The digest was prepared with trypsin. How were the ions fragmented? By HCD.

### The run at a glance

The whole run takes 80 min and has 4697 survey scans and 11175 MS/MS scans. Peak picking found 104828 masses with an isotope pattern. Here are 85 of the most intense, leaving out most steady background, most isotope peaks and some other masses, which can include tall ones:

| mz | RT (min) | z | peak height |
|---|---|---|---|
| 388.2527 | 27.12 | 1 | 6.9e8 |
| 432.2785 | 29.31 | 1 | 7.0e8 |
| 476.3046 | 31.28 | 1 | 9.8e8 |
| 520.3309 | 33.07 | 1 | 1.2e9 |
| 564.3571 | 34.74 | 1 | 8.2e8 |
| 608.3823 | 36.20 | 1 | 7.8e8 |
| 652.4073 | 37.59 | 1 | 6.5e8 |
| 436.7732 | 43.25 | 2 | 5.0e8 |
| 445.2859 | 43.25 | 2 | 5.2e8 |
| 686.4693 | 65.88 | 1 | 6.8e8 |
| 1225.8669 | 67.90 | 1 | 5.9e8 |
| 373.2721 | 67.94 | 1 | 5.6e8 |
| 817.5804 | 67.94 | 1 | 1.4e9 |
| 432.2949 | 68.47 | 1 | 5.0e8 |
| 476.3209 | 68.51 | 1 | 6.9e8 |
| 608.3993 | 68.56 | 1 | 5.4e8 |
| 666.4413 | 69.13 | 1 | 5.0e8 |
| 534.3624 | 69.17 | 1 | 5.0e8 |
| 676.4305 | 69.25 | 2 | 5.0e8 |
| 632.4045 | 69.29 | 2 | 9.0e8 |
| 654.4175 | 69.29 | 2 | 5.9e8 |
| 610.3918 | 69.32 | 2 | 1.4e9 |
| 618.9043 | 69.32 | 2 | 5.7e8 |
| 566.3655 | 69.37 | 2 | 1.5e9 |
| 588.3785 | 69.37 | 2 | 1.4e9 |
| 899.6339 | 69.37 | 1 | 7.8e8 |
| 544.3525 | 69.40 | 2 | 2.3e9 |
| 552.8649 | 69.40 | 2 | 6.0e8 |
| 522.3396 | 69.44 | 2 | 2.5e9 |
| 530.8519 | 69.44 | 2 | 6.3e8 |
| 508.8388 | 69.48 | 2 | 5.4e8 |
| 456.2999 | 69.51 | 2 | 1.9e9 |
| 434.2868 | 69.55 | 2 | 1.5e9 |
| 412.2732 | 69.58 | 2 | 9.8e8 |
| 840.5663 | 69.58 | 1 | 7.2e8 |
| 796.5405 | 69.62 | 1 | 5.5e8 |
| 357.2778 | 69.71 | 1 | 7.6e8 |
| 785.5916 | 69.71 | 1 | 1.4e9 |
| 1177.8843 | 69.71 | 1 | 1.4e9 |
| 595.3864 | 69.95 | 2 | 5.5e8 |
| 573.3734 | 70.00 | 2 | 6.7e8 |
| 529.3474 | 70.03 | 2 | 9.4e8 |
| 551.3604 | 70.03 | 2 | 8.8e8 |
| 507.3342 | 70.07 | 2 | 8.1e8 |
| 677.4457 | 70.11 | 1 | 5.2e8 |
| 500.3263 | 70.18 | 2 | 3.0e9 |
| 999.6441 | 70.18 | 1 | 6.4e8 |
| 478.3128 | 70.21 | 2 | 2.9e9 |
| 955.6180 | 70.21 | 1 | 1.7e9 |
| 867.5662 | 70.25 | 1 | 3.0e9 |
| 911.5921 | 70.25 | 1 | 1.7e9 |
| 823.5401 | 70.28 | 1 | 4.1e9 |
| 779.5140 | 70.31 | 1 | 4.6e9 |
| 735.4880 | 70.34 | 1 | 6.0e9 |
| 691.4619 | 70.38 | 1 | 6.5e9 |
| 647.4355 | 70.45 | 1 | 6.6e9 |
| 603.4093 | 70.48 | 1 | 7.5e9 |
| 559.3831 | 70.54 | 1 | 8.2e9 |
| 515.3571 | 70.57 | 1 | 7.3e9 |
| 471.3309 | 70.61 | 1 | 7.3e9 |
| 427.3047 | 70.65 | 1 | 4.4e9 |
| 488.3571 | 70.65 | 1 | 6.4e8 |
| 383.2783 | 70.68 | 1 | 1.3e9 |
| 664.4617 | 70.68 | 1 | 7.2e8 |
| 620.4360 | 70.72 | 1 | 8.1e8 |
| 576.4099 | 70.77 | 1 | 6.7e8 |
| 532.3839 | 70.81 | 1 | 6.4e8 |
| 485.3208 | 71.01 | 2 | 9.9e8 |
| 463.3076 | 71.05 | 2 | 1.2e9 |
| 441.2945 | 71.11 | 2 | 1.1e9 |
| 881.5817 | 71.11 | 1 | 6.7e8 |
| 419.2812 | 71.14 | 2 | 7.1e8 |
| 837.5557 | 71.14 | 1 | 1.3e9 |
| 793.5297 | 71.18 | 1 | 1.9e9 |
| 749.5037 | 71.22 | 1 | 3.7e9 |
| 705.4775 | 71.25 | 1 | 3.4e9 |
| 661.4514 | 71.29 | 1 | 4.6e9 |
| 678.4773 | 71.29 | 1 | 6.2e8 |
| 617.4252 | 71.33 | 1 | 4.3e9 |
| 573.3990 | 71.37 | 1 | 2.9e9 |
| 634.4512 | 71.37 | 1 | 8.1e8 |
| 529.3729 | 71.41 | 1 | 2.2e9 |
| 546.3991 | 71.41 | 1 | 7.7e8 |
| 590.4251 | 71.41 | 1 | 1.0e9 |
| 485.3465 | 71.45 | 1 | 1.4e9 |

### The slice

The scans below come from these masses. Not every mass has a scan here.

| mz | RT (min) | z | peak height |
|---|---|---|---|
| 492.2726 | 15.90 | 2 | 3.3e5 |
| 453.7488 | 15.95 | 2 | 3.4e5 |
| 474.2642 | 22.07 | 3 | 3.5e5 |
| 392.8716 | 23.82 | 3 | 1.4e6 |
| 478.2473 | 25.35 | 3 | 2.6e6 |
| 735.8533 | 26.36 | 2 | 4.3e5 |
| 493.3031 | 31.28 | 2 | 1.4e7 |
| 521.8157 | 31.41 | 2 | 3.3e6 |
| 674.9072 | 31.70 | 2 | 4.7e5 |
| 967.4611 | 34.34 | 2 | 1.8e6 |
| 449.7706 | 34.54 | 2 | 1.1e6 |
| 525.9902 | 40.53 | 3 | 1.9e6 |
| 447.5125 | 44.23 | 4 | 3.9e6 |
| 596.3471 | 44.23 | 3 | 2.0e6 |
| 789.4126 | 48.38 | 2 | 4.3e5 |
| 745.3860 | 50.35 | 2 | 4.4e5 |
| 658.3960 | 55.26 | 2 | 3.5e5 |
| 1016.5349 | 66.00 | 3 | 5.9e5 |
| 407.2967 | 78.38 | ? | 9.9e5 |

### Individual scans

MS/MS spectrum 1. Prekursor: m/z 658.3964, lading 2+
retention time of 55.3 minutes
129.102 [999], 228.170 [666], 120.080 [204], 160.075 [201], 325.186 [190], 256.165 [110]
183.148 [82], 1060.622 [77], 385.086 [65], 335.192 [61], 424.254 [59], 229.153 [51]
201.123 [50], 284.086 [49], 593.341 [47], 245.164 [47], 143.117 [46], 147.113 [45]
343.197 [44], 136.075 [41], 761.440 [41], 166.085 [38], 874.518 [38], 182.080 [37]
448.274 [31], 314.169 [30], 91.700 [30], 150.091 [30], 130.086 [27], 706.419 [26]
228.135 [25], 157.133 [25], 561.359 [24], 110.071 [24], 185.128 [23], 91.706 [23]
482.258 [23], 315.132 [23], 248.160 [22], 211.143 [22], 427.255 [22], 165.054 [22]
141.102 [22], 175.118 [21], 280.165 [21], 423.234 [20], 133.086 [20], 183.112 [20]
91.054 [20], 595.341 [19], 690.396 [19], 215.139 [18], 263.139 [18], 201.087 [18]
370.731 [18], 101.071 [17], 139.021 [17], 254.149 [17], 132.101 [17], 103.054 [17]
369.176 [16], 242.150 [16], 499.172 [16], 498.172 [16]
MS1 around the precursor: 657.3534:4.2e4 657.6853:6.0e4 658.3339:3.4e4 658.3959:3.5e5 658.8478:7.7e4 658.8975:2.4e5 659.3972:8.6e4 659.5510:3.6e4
Peptide candidates: {"[+57.0215]-VVSVIAELLSTK": "more likely than not"}
Ion assignments:
129.102: a1
130.086: y1-NH3
147.113: y1
157.133: int IA-CO
183.112: int LS-H2O
185.128: int IA
201.087: int AE
201.123: int LS
228.170: a2
248.160: y2
256.165: b2
314.169: int IAE
325.186: b3-H2O
335.192: y3
343.197: b3
424.254: b4-H2O
427.255: int IAEL
448.274: y4
561.359: y5
690.396: y6
761.440: y7
874.518: y8
1060.622: y10

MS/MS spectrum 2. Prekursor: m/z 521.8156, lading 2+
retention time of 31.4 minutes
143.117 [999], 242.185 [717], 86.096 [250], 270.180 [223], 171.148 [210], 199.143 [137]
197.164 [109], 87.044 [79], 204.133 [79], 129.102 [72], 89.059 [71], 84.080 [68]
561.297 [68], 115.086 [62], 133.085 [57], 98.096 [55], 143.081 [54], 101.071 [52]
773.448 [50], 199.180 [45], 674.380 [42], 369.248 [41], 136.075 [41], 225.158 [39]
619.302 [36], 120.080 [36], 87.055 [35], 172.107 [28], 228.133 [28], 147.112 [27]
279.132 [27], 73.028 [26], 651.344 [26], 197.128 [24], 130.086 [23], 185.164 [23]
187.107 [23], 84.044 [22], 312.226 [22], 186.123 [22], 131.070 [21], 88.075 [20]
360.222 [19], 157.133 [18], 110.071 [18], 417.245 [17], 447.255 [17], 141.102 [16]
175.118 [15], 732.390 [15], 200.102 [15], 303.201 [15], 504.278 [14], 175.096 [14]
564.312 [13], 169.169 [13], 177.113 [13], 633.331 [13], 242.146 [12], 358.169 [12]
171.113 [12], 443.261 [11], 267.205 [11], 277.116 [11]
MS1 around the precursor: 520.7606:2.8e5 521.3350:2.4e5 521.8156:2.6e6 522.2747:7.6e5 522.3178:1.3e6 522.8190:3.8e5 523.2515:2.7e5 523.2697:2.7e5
Peptide candidates: {"[+57.0215]-LVVLGSGGVGK": "highly likely"}
Ion assignments:
84.080: immonium K-NH3
86.096: immonium L/I
129.102: y1-H2O
130.086: y1-NH3
143.117: a1
147.112: y1
171.113: b1
171.148: int VV-CO
186.123: y2-H2O
187.107: y2-NH3
199.143: int VV
204.133: y2
242.185: a2
270.180: b2
303.201: y3
312.226: int VVL
360.222: y4
369.248: b3
417.245: y5
504.278: y6
561.297: y7
674.380: y8
773.448: y9

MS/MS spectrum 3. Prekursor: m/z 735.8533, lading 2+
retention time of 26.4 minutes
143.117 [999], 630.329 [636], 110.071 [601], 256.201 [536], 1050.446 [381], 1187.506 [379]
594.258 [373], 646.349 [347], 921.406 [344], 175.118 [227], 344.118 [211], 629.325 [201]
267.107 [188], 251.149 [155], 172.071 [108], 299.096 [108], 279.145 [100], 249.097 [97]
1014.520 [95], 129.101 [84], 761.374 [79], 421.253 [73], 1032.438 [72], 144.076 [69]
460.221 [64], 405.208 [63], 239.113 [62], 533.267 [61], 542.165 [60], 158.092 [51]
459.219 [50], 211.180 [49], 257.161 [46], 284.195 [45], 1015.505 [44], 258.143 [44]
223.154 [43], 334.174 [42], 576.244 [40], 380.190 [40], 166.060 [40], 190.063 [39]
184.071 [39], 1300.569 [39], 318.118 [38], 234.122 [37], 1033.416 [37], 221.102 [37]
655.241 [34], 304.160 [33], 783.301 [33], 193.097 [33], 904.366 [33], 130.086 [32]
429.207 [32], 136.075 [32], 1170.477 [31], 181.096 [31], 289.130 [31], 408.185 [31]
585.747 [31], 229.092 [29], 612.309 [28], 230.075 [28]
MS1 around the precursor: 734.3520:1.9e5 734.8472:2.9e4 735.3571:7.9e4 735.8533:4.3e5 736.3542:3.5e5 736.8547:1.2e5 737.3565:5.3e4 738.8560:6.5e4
Peptide candidates: {"[+57.0215]-ILHEC[+57.0215]DLQTER": "more likely than not"}
Ion assignments:
110.071: immonium H
143.117: a1
158.092: y1-NH3
175.118: y1
223.154: int LH-CO
239.113: int HE-CO
249.097: int HE-H2O
251.149: int LH
256.201: a2
267.107: int HE
284.195: b2
304.160: y2
380.190: int LHE
405.208: y3
421.253: b3
533.267: y4
542.165: int HEC[+57.0215]D
585.747: y9-NH3^2
594.258: y9^2
629.325: y5-NH3
646.349: y5
761.374: y6
921.406: y7
1032.438: y8-H2O
1033.416: y8-NH3
1050.446: y8
1170.477: y9-NH3
1187.506: y9

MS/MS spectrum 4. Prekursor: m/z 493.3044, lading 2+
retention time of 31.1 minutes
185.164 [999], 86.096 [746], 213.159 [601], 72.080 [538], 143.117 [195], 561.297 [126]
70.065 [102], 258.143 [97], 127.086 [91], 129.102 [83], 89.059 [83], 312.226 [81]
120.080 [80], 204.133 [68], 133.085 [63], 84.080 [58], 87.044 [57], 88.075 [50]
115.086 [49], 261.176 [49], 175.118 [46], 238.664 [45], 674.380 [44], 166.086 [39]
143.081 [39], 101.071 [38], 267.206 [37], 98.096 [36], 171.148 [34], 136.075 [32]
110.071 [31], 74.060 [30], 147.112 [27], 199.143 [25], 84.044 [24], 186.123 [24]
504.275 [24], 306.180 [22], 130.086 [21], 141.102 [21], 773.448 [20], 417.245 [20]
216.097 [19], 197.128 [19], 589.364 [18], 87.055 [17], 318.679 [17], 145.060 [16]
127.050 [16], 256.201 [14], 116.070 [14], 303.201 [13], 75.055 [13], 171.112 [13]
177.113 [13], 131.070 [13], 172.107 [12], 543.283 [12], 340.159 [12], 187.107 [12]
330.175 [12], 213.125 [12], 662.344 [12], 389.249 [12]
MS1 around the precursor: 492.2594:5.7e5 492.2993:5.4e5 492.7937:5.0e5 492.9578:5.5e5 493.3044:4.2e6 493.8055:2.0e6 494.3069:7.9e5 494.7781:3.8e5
Peptide candidates: {"LVVLGSGGVGK": "about even", "LVVIGSGGVGK": "about even"}
I/L variants: identical fragment masses.
Ion assignments for the first candidate:
72.080: immonium V
84.080: immonium K-NH3
86.096: immonium L/I
127.050: int GS-H2O
129.102: y1-H2O
130.086: y1-NH3
143.117: int LG-CO
145.060: int GS
147.112: y1
171.112: int LG
171.148: int VV-CO
185.164: a2
186.123: y2-H2O
187.107: y2-NH3
199.143: int VV
204.133: y2
213.159: b2
258.143: int LGS
303.201: y3
312.226: b3
417.245: y5
504.275: y6
543.283: y7-H2O
561.297: y7
674.380: y8
773.448: y9

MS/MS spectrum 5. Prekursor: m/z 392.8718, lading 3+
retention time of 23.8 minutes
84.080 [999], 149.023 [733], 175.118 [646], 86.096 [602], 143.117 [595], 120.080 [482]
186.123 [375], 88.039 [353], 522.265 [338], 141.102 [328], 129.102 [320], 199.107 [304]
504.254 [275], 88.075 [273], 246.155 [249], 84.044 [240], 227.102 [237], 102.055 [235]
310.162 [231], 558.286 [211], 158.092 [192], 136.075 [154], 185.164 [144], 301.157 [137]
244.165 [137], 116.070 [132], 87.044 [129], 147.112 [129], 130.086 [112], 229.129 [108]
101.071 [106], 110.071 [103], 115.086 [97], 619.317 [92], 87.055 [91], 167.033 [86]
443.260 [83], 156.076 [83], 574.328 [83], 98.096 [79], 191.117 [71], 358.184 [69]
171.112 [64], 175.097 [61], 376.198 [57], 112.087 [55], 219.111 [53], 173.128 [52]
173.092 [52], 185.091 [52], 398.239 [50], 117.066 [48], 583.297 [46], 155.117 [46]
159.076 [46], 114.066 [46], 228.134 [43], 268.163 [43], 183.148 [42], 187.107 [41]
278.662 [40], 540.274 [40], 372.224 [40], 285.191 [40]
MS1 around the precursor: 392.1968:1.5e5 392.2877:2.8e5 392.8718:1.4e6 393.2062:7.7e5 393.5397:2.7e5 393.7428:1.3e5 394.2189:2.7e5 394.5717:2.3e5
Peptide candidates: {"[+57.0215]-KVSADPEFAR": "more likely than not", "K[+57.0215]VSADPEFAR": "less likely"}
Same sequence; the site is what is uncertain.
Ion assignments for the first candidate:
84.044: immonium E-H2O
84.080: immonium K-NH3
88.039: immonium D
102.055: immonium E
112.087: immonium R-NH3
120.080: immonium F
158.092: y1-NH3
175.118: y1
186.123: b1
229.129: y2-NH3
246.155: y2
268.163: b2-NH3
285.191: b2
301.157: y5-H2O^2
310.162: y5^2
372.224: b3
376.198: y3-NH3
443.260: b4
504.254: y4-H2O
522.265: y4
540.274: b5-H2O
558.286: b5
619.317: y5

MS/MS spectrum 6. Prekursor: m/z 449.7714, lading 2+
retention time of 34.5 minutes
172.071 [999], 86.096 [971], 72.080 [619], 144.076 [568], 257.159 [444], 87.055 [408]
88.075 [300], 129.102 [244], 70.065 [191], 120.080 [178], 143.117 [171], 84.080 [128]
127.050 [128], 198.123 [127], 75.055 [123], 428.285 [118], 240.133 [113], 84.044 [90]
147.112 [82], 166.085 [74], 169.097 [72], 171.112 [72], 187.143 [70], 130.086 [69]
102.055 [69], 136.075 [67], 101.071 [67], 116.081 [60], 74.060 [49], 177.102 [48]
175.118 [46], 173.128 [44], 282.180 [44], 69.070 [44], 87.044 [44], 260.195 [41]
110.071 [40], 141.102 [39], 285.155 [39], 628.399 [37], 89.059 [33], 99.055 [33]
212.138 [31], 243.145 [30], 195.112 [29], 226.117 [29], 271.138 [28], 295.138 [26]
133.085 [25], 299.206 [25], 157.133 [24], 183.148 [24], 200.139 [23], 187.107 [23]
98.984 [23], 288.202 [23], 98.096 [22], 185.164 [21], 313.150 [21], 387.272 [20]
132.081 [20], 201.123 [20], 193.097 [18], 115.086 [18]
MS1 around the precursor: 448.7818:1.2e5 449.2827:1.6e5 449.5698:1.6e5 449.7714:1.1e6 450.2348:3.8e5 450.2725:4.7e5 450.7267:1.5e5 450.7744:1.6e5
Peptide candidates: {"[+57.0215]-GGVSLPALK": "less likely"}
Ion assignments:
70.065: immonium P
72.080: immonium V
84.080: immonium K-NH3
86.096: immonium L/I
87.055: a1
129.102: y1-H2O
130.086: y1-NH3
141.102: int PA-CO
144.076: a2
147.112: y1
169.097: int PA
172.071: b2
173.128: int SL-CO
187.107: int VS
201.123: int SL
243.145: a3
260.195: y2
271.138: b3
282.180: int LPA
428.285: y4
628.399: y6

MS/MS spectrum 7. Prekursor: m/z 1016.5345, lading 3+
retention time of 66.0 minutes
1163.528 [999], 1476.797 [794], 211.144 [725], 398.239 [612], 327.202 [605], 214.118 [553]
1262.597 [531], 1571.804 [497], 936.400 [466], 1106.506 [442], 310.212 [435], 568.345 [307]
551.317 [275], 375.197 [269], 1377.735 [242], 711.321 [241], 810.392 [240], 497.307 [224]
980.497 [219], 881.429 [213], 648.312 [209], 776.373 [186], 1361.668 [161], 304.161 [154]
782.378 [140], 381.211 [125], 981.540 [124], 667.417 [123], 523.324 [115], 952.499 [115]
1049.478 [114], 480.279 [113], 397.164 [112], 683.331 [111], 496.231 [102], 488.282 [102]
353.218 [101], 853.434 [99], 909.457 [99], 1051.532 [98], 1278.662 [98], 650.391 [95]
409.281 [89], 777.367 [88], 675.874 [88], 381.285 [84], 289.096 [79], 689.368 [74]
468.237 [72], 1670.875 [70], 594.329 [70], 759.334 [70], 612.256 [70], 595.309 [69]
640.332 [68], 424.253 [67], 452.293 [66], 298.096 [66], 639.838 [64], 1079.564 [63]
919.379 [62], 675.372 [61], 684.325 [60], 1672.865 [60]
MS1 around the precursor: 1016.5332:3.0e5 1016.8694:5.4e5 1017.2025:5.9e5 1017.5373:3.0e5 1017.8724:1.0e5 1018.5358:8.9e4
Peptide candidates: {"[+57.0215]-GVLAVAVSQVC[+57.0215]HVVPLVVGGIC[+57.0215]QC[+57.0215]LAER": "more likely than not"}
Ion assignments:
211.144: int PL
214.118: b2
289.096: int C[+57.0215]Q
298.096: int C[+57.0215]H
304.161: y2
310.212: int VPL
327.202: b3
375.197: y3
397.164: int VC[+57.0215]H
398.239: b4
409.281: int VVPL
488.282: y4
496.231: int VC[+57.0215]HV
497.307: b5
523.324: int PLVVGG
568.345: b6
639.838: b12^2
648.312: y5
667.417: b7
689.368: b13^2
776.373: y6
919.379: y7-NH3
936.400: y7
1049.478: y8
1106.506: y9
1163.528: y10
1262.597: y11
1278.662: b12
1361.668: y12
1377.735: b13
1476.797: b14
1571.804: y14
1670.875: y15

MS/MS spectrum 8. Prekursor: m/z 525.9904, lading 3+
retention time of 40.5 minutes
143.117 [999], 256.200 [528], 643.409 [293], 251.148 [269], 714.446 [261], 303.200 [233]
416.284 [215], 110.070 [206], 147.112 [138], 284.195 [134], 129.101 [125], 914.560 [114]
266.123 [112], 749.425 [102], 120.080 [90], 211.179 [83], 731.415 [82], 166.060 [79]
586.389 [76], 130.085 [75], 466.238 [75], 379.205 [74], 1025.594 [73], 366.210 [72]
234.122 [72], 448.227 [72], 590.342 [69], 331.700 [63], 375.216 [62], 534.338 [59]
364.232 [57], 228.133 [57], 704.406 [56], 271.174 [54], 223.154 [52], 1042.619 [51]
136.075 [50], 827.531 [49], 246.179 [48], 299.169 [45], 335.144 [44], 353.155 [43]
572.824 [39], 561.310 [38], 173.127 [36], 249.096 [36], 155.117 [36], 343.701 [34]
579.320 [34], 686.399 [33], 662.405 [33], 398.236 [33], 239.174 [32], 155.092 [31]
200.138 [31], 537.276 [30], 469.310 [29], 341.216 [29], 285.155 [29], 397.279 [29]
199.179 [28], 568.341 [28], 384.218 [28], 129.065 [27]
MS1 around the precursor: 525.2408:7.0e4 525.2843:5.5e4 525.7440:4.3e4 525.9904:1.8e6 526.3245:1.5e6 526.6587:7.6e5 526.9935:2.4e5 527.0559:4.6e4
Peptide candidates: {"[+57.0215]-LLIHQSLAGGIIGVK": "more likely than not"}
Ion assignments:
110.070: immonium H
129.065: int AG
129.101: y1-H2O
130.085: y1-NH3
143.117: a1
147.112: y1
223.154: int IH-CO
228.133: int GGI
246.179: y2
251.148: int IH
256.200: a2
266.123: int HQ
284.195: b2
299.169: int LAGG
303.200: y3
331.700: b5^2
335.144: int HQS-H2O
341.216: int GGII
353.155: int HQS
364.232: int LIH
366.210: b6-H2O^2
375.216: b6^2
379.205: int IHQ
397.279: b3
416.284: y4
466.238: int IHQS
534.338: b4
586.389: y6
590.342: y12^2
643.409: y7
714.446: y8
731.415: b6-H2O
749.425: b6
827.531: y9
914.560: y10
1025.594: y11-NH3
1042.619: y11

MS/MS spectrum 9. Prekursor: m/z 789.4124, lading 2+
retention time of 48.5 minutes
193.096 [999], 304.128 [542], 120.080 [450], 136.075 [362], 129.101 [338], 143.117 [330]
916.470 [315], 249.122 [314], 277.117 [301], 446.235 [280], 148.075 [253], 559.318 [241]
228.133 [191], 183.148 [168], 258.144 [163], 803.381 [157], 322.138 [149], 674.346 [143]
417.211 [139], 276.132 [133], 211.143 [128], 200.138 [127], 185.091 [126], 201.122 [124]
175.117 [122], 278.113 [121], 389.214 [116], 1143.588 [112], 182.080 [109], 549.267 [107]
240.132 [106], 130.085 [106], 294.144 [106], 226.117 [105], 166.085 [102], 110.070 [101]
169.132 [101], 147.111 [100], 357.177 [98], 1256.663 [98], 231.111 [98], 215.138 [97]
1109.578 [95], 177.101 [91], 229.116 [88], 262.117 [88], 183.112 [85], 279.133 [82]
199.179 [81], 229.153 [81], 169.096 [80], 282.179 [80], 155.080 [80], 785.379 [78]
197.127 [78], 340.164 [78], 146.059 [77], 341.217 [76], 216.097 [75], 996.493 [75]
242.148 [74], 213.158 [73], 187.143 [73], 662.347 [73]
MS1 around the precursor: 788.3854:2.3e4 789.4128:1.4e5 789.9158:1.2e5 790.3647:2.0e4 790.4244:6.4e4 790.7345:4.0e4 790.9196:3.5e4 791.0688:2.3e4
Peptide candidates: {"[+57.0215]-YTLNILEDIGGGQK": "more likely than not"}
Ion assignments:
129.101: y1-H2O
130.085: y1-NH3
136.075: immonium Y
147.111: y1
187.143: int TL-CO
193.096: a1
197.127: int TL-H2O
200.138: int LN-CO
201.122: int DI-CO
215.138: int TL
228.133: int LN
229.116: int DI
258.144: y2-NH3
294.144: a2
304.128: b2-H2O
322.138: b2
341.217: int LNI
389.214: y4
417.211: b3-H2O
446.235: y5
549.267: b4
559.318: y6
662.347: b5
674.346: y7
785.379: y8-H2O
803.381: y8
916.470: y9
1143.588: y11
1256.663: y12

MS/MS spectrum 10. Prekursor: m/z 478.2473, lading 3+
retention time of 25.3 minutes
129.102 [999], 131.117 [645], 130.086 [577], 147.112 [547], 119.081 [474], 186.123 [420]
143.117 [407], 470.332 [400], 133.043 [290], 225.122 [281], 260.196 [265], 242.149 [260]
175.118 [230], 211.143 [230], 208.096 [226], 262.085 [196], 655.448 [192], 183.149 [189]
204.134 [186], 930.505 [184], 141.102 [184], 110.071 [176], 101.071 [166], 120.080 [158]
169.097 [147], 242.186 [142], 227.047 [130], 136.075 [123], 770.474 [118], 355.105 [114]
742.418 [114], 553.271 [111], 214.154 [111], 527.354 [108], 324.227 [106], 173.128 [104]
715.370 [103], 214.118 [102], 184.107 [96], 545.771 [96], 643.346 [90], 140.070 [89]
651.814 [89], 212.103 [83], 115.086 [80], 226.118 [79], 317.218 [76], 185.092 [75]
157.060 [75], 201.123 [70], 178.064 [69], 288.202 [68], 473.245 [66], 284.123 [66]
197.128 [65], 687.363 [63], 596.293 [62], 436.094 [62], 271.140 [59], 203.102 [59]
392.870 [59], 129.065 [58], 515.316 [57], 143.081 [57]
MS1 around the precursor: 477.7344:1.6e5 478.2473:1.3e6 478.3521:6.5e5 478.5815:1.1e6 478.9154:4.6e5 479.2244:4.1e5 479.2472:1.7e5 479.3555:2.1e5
Peptide candidates: {"LQTC[+57.0215]C[+57.0215]DK[+57.0215]PLLK": "more likely than not"}
Ion assignments:
101.071: immonium Q
129.102: y1-H2O
130.086: y1-NH3
133.043: immonium C(cam)
147.112: y1
214.154: a2
225.122: b2-NH3
242.149: b2
242.186: y2-H2O
260.196: y2
324.227: int PLL
436.094: int C[+57.0215]C[+57.0215]D
470.332: y4
545.771: y8^2
596.293: y9^2
651.814: y10-NH3^2
655.448: y5
770.474: y6
930.505: y7

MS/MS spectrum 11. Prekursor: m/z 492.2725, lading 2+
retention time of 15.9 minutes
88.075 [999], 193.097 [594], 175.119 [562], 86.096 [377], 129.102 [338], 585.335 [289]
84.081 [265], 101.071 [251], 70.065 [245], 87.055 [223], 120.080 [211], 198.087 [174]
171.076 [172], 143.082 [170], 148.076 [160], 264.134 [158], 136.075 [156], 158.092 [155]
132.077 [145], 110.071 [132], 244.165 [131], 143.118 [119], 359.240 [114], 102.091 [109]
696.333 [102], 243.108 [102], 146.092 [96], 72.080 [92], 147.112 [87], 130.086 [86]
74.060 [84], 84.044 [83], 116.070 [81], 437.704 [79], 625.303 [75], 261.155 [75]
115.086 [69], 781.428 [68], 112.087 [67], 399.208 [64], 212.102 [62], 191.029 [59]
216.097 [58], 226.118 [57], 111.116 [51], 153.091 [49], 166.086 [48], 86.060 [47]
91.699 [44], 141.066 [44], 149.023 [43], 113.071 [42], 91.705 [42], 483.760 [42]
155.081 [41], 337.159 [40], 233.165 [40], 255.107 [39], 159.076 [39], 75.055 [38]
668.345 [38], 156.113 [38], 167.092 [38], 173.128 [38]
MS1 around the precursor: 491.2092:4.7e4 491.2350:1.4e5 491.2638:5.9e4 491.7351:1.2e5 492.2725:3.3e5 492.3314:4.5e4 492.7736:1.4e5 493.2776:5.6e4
Peptide candidates: no confident match

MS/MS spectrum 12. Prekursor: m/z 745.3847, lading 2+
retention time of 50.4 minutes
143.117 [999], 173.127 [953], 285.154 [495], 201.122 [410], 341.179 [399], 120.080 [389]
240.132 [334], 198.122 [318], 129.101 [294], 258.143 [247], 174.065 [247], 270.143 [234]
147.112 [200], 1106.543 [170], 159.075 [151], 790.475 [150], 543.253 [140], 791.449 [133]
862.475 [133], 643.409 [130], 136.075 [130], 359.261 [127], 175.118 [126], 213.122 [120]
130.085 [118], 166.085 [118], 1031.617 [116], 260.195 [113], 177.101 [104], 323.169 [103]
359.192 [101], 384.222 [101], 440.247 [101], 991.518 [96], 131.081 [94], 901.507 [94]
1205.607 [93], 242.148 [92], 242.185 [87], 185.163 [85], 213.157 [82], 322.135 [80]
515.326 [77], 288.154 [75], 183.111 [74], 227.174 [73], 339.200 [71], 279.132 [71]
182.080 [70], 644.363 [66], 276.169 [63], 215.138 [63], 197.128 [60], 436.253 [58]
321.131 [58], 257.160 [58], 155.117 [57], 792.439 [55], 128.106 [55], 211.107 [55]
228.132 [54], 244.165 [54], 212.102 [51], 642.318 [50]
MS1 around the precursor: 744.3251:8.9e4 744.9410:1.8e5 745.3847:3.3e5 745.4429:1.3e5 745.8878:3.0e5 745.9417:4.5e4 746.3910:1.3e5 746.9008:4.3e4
Peptide candidates: {"[+57.0215]-LNVDEAFEQLVR": "more likely than not"}
Ion assignments:
120.080: immonium F
143.117: a1
175.118: y1
257.160: a2
285.154: b2
384.222: b3
515.326: y4
644.363: y5
862.475: y7
991.518: y8
1106.543: y9
1205.607: y10

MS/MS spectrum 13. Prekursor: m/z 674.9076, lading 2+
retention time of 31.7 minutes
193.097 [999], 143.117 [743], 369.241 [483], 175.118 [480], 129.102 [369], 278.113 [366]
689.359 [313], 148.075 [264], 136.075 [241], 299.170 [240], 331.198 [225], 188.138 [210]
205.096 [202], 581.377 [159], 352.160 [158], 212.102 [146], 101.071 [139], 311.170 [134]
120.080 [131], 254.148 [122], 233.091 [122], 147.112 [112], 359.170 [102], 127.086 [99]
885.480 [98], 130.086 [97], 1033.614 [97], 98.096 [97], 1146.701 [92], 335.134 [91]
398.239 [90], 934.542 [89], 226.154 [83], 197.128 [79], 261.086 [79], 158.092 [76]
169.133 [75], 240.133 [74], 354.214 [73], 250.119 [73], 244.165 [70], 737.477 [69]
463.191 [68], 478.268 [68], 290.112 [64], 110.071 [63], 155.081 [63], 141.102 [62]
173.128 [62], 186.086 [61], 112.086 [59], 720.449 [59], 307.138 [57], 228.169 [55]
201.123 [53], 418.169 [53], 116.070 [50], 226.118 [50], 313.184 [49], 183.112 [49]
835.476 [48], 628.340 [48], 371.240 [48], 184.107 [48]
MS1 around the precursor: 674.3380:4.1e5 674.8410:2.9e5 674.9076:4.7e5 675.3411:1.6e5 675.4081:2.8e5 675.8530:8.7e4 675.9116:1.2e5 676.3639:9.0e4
Peptide candidates: {"[+57.0215]-LQVVDRPLPVR": "more likely than not"}
Ion assignments:
101.071: immonium Q
112.086: immonium R-NH3
143.117: a1
158.092: y1-NH3
175.118: y1
299.170: b2
354.214: y3-NH3
369.241: y6^2
371.240: y3
398.239: b3
581.377: y5
720.449: y6-NH3
737.477: y6
835.476: y7-NH3
934.542: y8-NH3
1033.614: y9-NH3

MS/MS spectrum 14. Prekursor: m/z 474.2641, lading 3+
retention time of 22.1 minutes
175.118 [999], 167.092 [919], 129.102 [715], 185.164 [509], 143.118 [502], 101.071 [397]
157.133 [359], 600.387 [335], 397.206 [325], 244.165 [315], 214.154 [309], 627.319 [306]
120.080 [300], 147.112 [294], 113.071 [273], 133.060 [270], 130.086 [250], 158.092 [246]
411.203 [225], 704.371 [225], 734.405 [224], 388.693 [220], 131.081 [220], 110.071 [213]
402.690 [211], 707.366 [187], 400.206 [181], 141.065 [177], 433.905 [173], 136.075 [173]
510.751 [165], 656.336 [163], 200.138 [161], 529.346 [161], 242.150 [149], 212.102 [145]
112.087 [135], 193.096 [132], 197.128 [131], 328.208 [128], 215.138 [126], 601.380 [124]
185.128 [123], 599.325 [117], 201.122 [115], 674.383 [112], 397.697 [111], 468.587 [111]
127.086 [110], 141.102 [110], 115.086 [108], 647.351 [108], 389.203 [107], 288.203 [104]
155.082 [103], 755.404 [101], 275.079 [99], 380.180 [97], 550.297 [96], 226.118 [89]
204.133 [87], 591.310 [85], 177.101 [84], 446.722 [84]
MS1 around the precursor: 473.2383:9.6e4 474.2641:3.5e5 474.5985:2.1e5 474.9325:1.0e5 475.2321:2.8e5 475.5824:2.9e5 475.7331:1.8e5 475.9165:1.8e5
Peptide candidates: {"RLENNH[+57.0215]AQLLR": "highly likely"}
Ion assignments:
101.071: immonium Q
110.071: immonium H
112.087: immonium R-NH3
127.086: b2-NH3^2
158.092: y1-NH3
175.118: y1
288.203: y2
402.690: b6-NH3^2
411.203: b6^2
446.722: b7^2
468.587: parent-NH3^3
510.751: b8^2
529.346: y4
599.325: a5
600.387: y5
627.319: b5

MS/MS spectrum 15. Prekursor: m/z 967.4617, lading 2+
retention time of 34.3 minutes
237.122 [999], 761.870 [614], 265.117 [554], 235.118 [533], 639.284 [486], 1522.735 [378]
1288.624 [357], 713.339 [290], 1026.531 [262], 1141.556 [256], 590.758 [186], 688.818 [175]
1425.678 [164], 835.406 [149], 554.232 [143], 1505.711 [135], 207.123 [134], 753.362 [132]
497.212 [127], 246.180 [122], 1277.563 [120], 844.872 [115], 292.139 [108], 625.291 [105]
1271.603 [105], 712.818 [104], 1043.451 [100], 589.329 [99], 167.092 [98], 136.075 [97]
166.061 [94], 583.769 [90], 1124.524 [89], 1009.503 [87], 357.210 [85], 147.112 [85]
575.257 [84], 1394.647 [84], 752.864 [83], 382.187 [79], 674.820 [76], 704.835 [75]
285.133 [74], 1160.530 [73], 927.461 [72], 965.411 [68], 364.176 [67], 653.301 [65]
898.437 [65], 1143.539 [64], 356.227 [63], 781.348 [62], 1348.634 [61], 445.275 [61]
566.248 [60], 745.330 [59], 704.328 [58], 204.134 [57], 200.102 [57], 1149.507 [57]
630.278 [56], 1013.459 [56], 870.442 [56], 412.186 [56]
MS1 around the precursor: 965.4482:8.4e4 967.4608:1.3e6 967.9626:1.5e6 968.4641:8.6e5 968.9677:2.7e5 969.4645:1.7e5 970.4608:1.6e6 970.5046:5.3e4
Peptide candidates: {"TYFPHFDVSH[+57.0215]GSAQVKG": "more likely than not"}
Ion assignments:
136.075: immonium Y
200.102: int AQ
204.134: y2
207.123: int PH-CO
235.118: int PH
237.122: a2
265.117: b2
285.133: int HF
356.227: int QVK
382.187: int FPH
412.186: b3
497.212: int PHFD
589.329: y6
704.835: y13-NH3^2
713.339: y13^2
752.864: y14-H2O^2
753.362: y14-NH3^2
761.870: y14^2
835.406: y15^2
927.461: y9
1009.503: y10-NH3
1026.531: y10
1124.524: y11-NH3
1141.556: y11
1271.603: y12-NH3
1288.624: y12
1425.678: y13
1505.711: y14-NH3
1522.735: y14

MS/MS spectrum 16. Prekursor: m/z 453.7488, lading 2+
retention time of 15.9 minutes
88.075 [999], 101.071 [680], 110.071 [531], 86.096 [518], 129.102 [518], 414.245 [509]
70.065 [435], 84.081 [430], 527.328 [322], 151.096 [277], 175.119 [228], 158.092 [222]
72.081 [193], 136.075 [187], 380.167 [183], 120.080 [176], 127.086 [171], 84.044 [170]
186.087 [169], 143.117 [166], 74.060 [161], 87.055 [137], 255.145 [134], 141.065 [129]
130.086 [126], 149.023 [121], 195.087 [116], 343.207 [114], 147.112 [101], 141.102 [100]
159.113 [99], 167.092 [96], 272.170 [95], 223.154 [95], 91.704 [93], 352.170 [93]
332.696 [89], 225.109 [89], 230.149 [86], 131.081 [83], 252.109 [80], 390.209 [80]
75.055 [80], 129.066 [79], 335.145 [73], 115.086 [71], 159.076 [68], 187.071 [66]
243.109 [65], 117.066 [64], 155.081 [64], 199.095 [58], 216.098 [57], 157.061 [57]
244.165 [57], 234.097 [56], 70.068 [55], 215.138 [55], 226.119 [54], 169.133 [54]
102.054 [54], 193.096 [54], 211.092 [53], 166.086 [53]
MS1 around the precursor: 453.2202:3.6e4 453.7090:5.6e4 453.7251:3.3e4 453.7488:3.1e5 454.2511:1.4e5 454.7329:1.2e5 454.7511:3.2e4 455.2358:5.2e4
Peptide candidates: {"[+57.0215]-AGGHIAAPR": "highly likely"}
Ion assignments:
70.065: immonium P
86.096: immonium L/I
101.071: a1
110.071: immonium H
129.066: b1
158.092: a2
167.092: int GH-CO
175.119: y1
186.087: b2
195.087: int GH
243.109: b3
252.109: int GGH
255.145: y2-NH3
272.170: y2
332.696: y6^2
343.207: y3
352.170: a4
380.167: b4
414.245: y4
527.328: y5

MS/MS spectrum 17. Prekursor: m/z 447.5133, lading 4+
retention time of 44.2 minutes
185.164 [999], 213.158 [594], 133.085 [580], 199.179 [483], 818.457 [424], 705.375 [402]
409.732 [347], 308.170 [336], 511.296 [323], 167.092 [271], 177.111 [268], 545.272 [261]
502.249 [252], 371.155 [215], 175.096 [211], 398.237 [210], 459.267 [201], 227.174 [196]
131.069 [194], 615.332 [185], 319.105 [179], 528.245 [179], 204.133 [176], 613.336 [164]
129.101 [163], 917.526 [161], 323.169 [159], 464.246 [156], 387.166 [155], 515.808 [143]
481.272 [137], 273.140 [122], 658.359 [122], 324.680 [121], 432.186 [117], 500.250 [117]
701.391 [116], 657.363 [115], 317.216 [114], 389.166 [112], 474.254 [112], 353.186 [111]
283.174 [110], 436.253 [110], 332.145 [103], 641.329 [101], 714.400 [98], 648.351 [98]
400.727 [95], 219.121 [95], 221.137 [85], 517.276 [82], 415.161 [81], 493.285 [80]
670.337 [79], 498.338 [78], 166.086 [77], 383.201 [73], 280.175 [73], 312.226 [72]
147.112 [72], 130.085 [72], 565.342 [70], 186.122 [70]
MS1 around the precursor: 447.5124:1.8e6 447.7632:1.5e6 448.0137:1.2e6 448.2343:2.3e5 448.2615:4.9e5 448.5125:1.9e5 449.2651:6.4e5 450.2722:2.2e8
Peptide candidates: {"LLGNM[+15.9949]IVIVLGHH[+57.0215]LGK": "highly likely"}
Ion assignments:
129.101: y1-H2O
130.085: y1-NH3
147.112: y1
186.122: y2-H2O
199.179: a2
204.133: y2
227.174: b2
308.170: int LGH
312.226: int VIV
317.216: y3
319.105: int GNM[+15.9949]
324.680: y5^2
389.166: int GHH[+57.0215]
398.237: b4
409.732: y7^2
432.186: int LGNM[+15.9949]
459.267: y8^2
481.272: b5-CH4SO
493.285: y4-H2O
502.249: int LGHH[+57.0215]
511.296: y4
515.808: y9^2
517.276: a5
528.245: b5-NH3
545.272: b5
565.342: y10^2
641.329: b6-NH3
648.351: y5
658.359: b6
705.375: y6
818.457: y7
917.526: y8

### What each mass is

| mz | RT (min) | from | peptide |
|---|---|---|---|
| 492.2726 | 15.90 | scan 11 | not assigned |
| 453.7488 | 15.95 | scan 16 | [+57.0215]-AGGHIAAPR |
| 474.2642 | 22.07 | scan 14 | RLENNH[+57.0215]AQLLR |
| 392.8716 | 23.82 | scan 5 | [+57.0215]-KVSADPEFAR (site uncertain) |
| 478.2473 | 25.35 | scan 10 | LQTC[+57.0215]C[+57.0215]DK[+57.0215]PLLK (uncertain) |
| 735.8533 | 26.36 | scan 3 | [+57.0215]-ILHEC[+57.0215]DLQTER (uncertain) |
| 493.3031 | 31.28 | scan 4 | LVVLGSGGVGK (I or L uncertain) |
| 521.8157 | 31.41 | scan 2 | [+57.0215]-LVVLGSGGVGK |
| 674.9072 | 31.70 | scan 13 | [+57.0215]-LQVVDRPLPVR (uncertain) |
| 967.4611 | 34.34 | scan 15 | TYFPHFDVSH[+57.0215]GSAQVKG (uncertain) |
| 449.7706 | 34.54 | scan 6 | [+57.0215]-GGVSLPALK (only a guess) |
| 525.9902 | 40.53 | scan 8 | [+57.0215]-LLIHQSLAGGIIGVK (uncertain) |
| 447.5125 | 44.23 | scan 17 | LLGNM[+15.9949]IVIVLGHH[+57.0215]LGK |
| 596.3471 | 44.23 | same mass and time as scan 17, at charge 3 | LLGNM[+15.9949]IVIVLGHH[+57.0215]LGK |
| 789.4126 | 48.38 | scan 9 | [+57.0215]-YTLNILEDIGGGQK (uncertain) |
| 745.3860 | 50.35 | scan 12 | [+57.0215]-LNVDEAFEQLVR (uncertain) |
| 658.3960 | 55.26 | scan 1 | [+57.0215]-VVSVIAELLSTK (uncertain) |
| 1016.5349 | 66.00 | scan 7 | [+57.0215]-GVLAVAVSQVC[+57.0215]HVVPLVVGGIC[+57.0215]QC[+57.0215]LAER (uncertain) |
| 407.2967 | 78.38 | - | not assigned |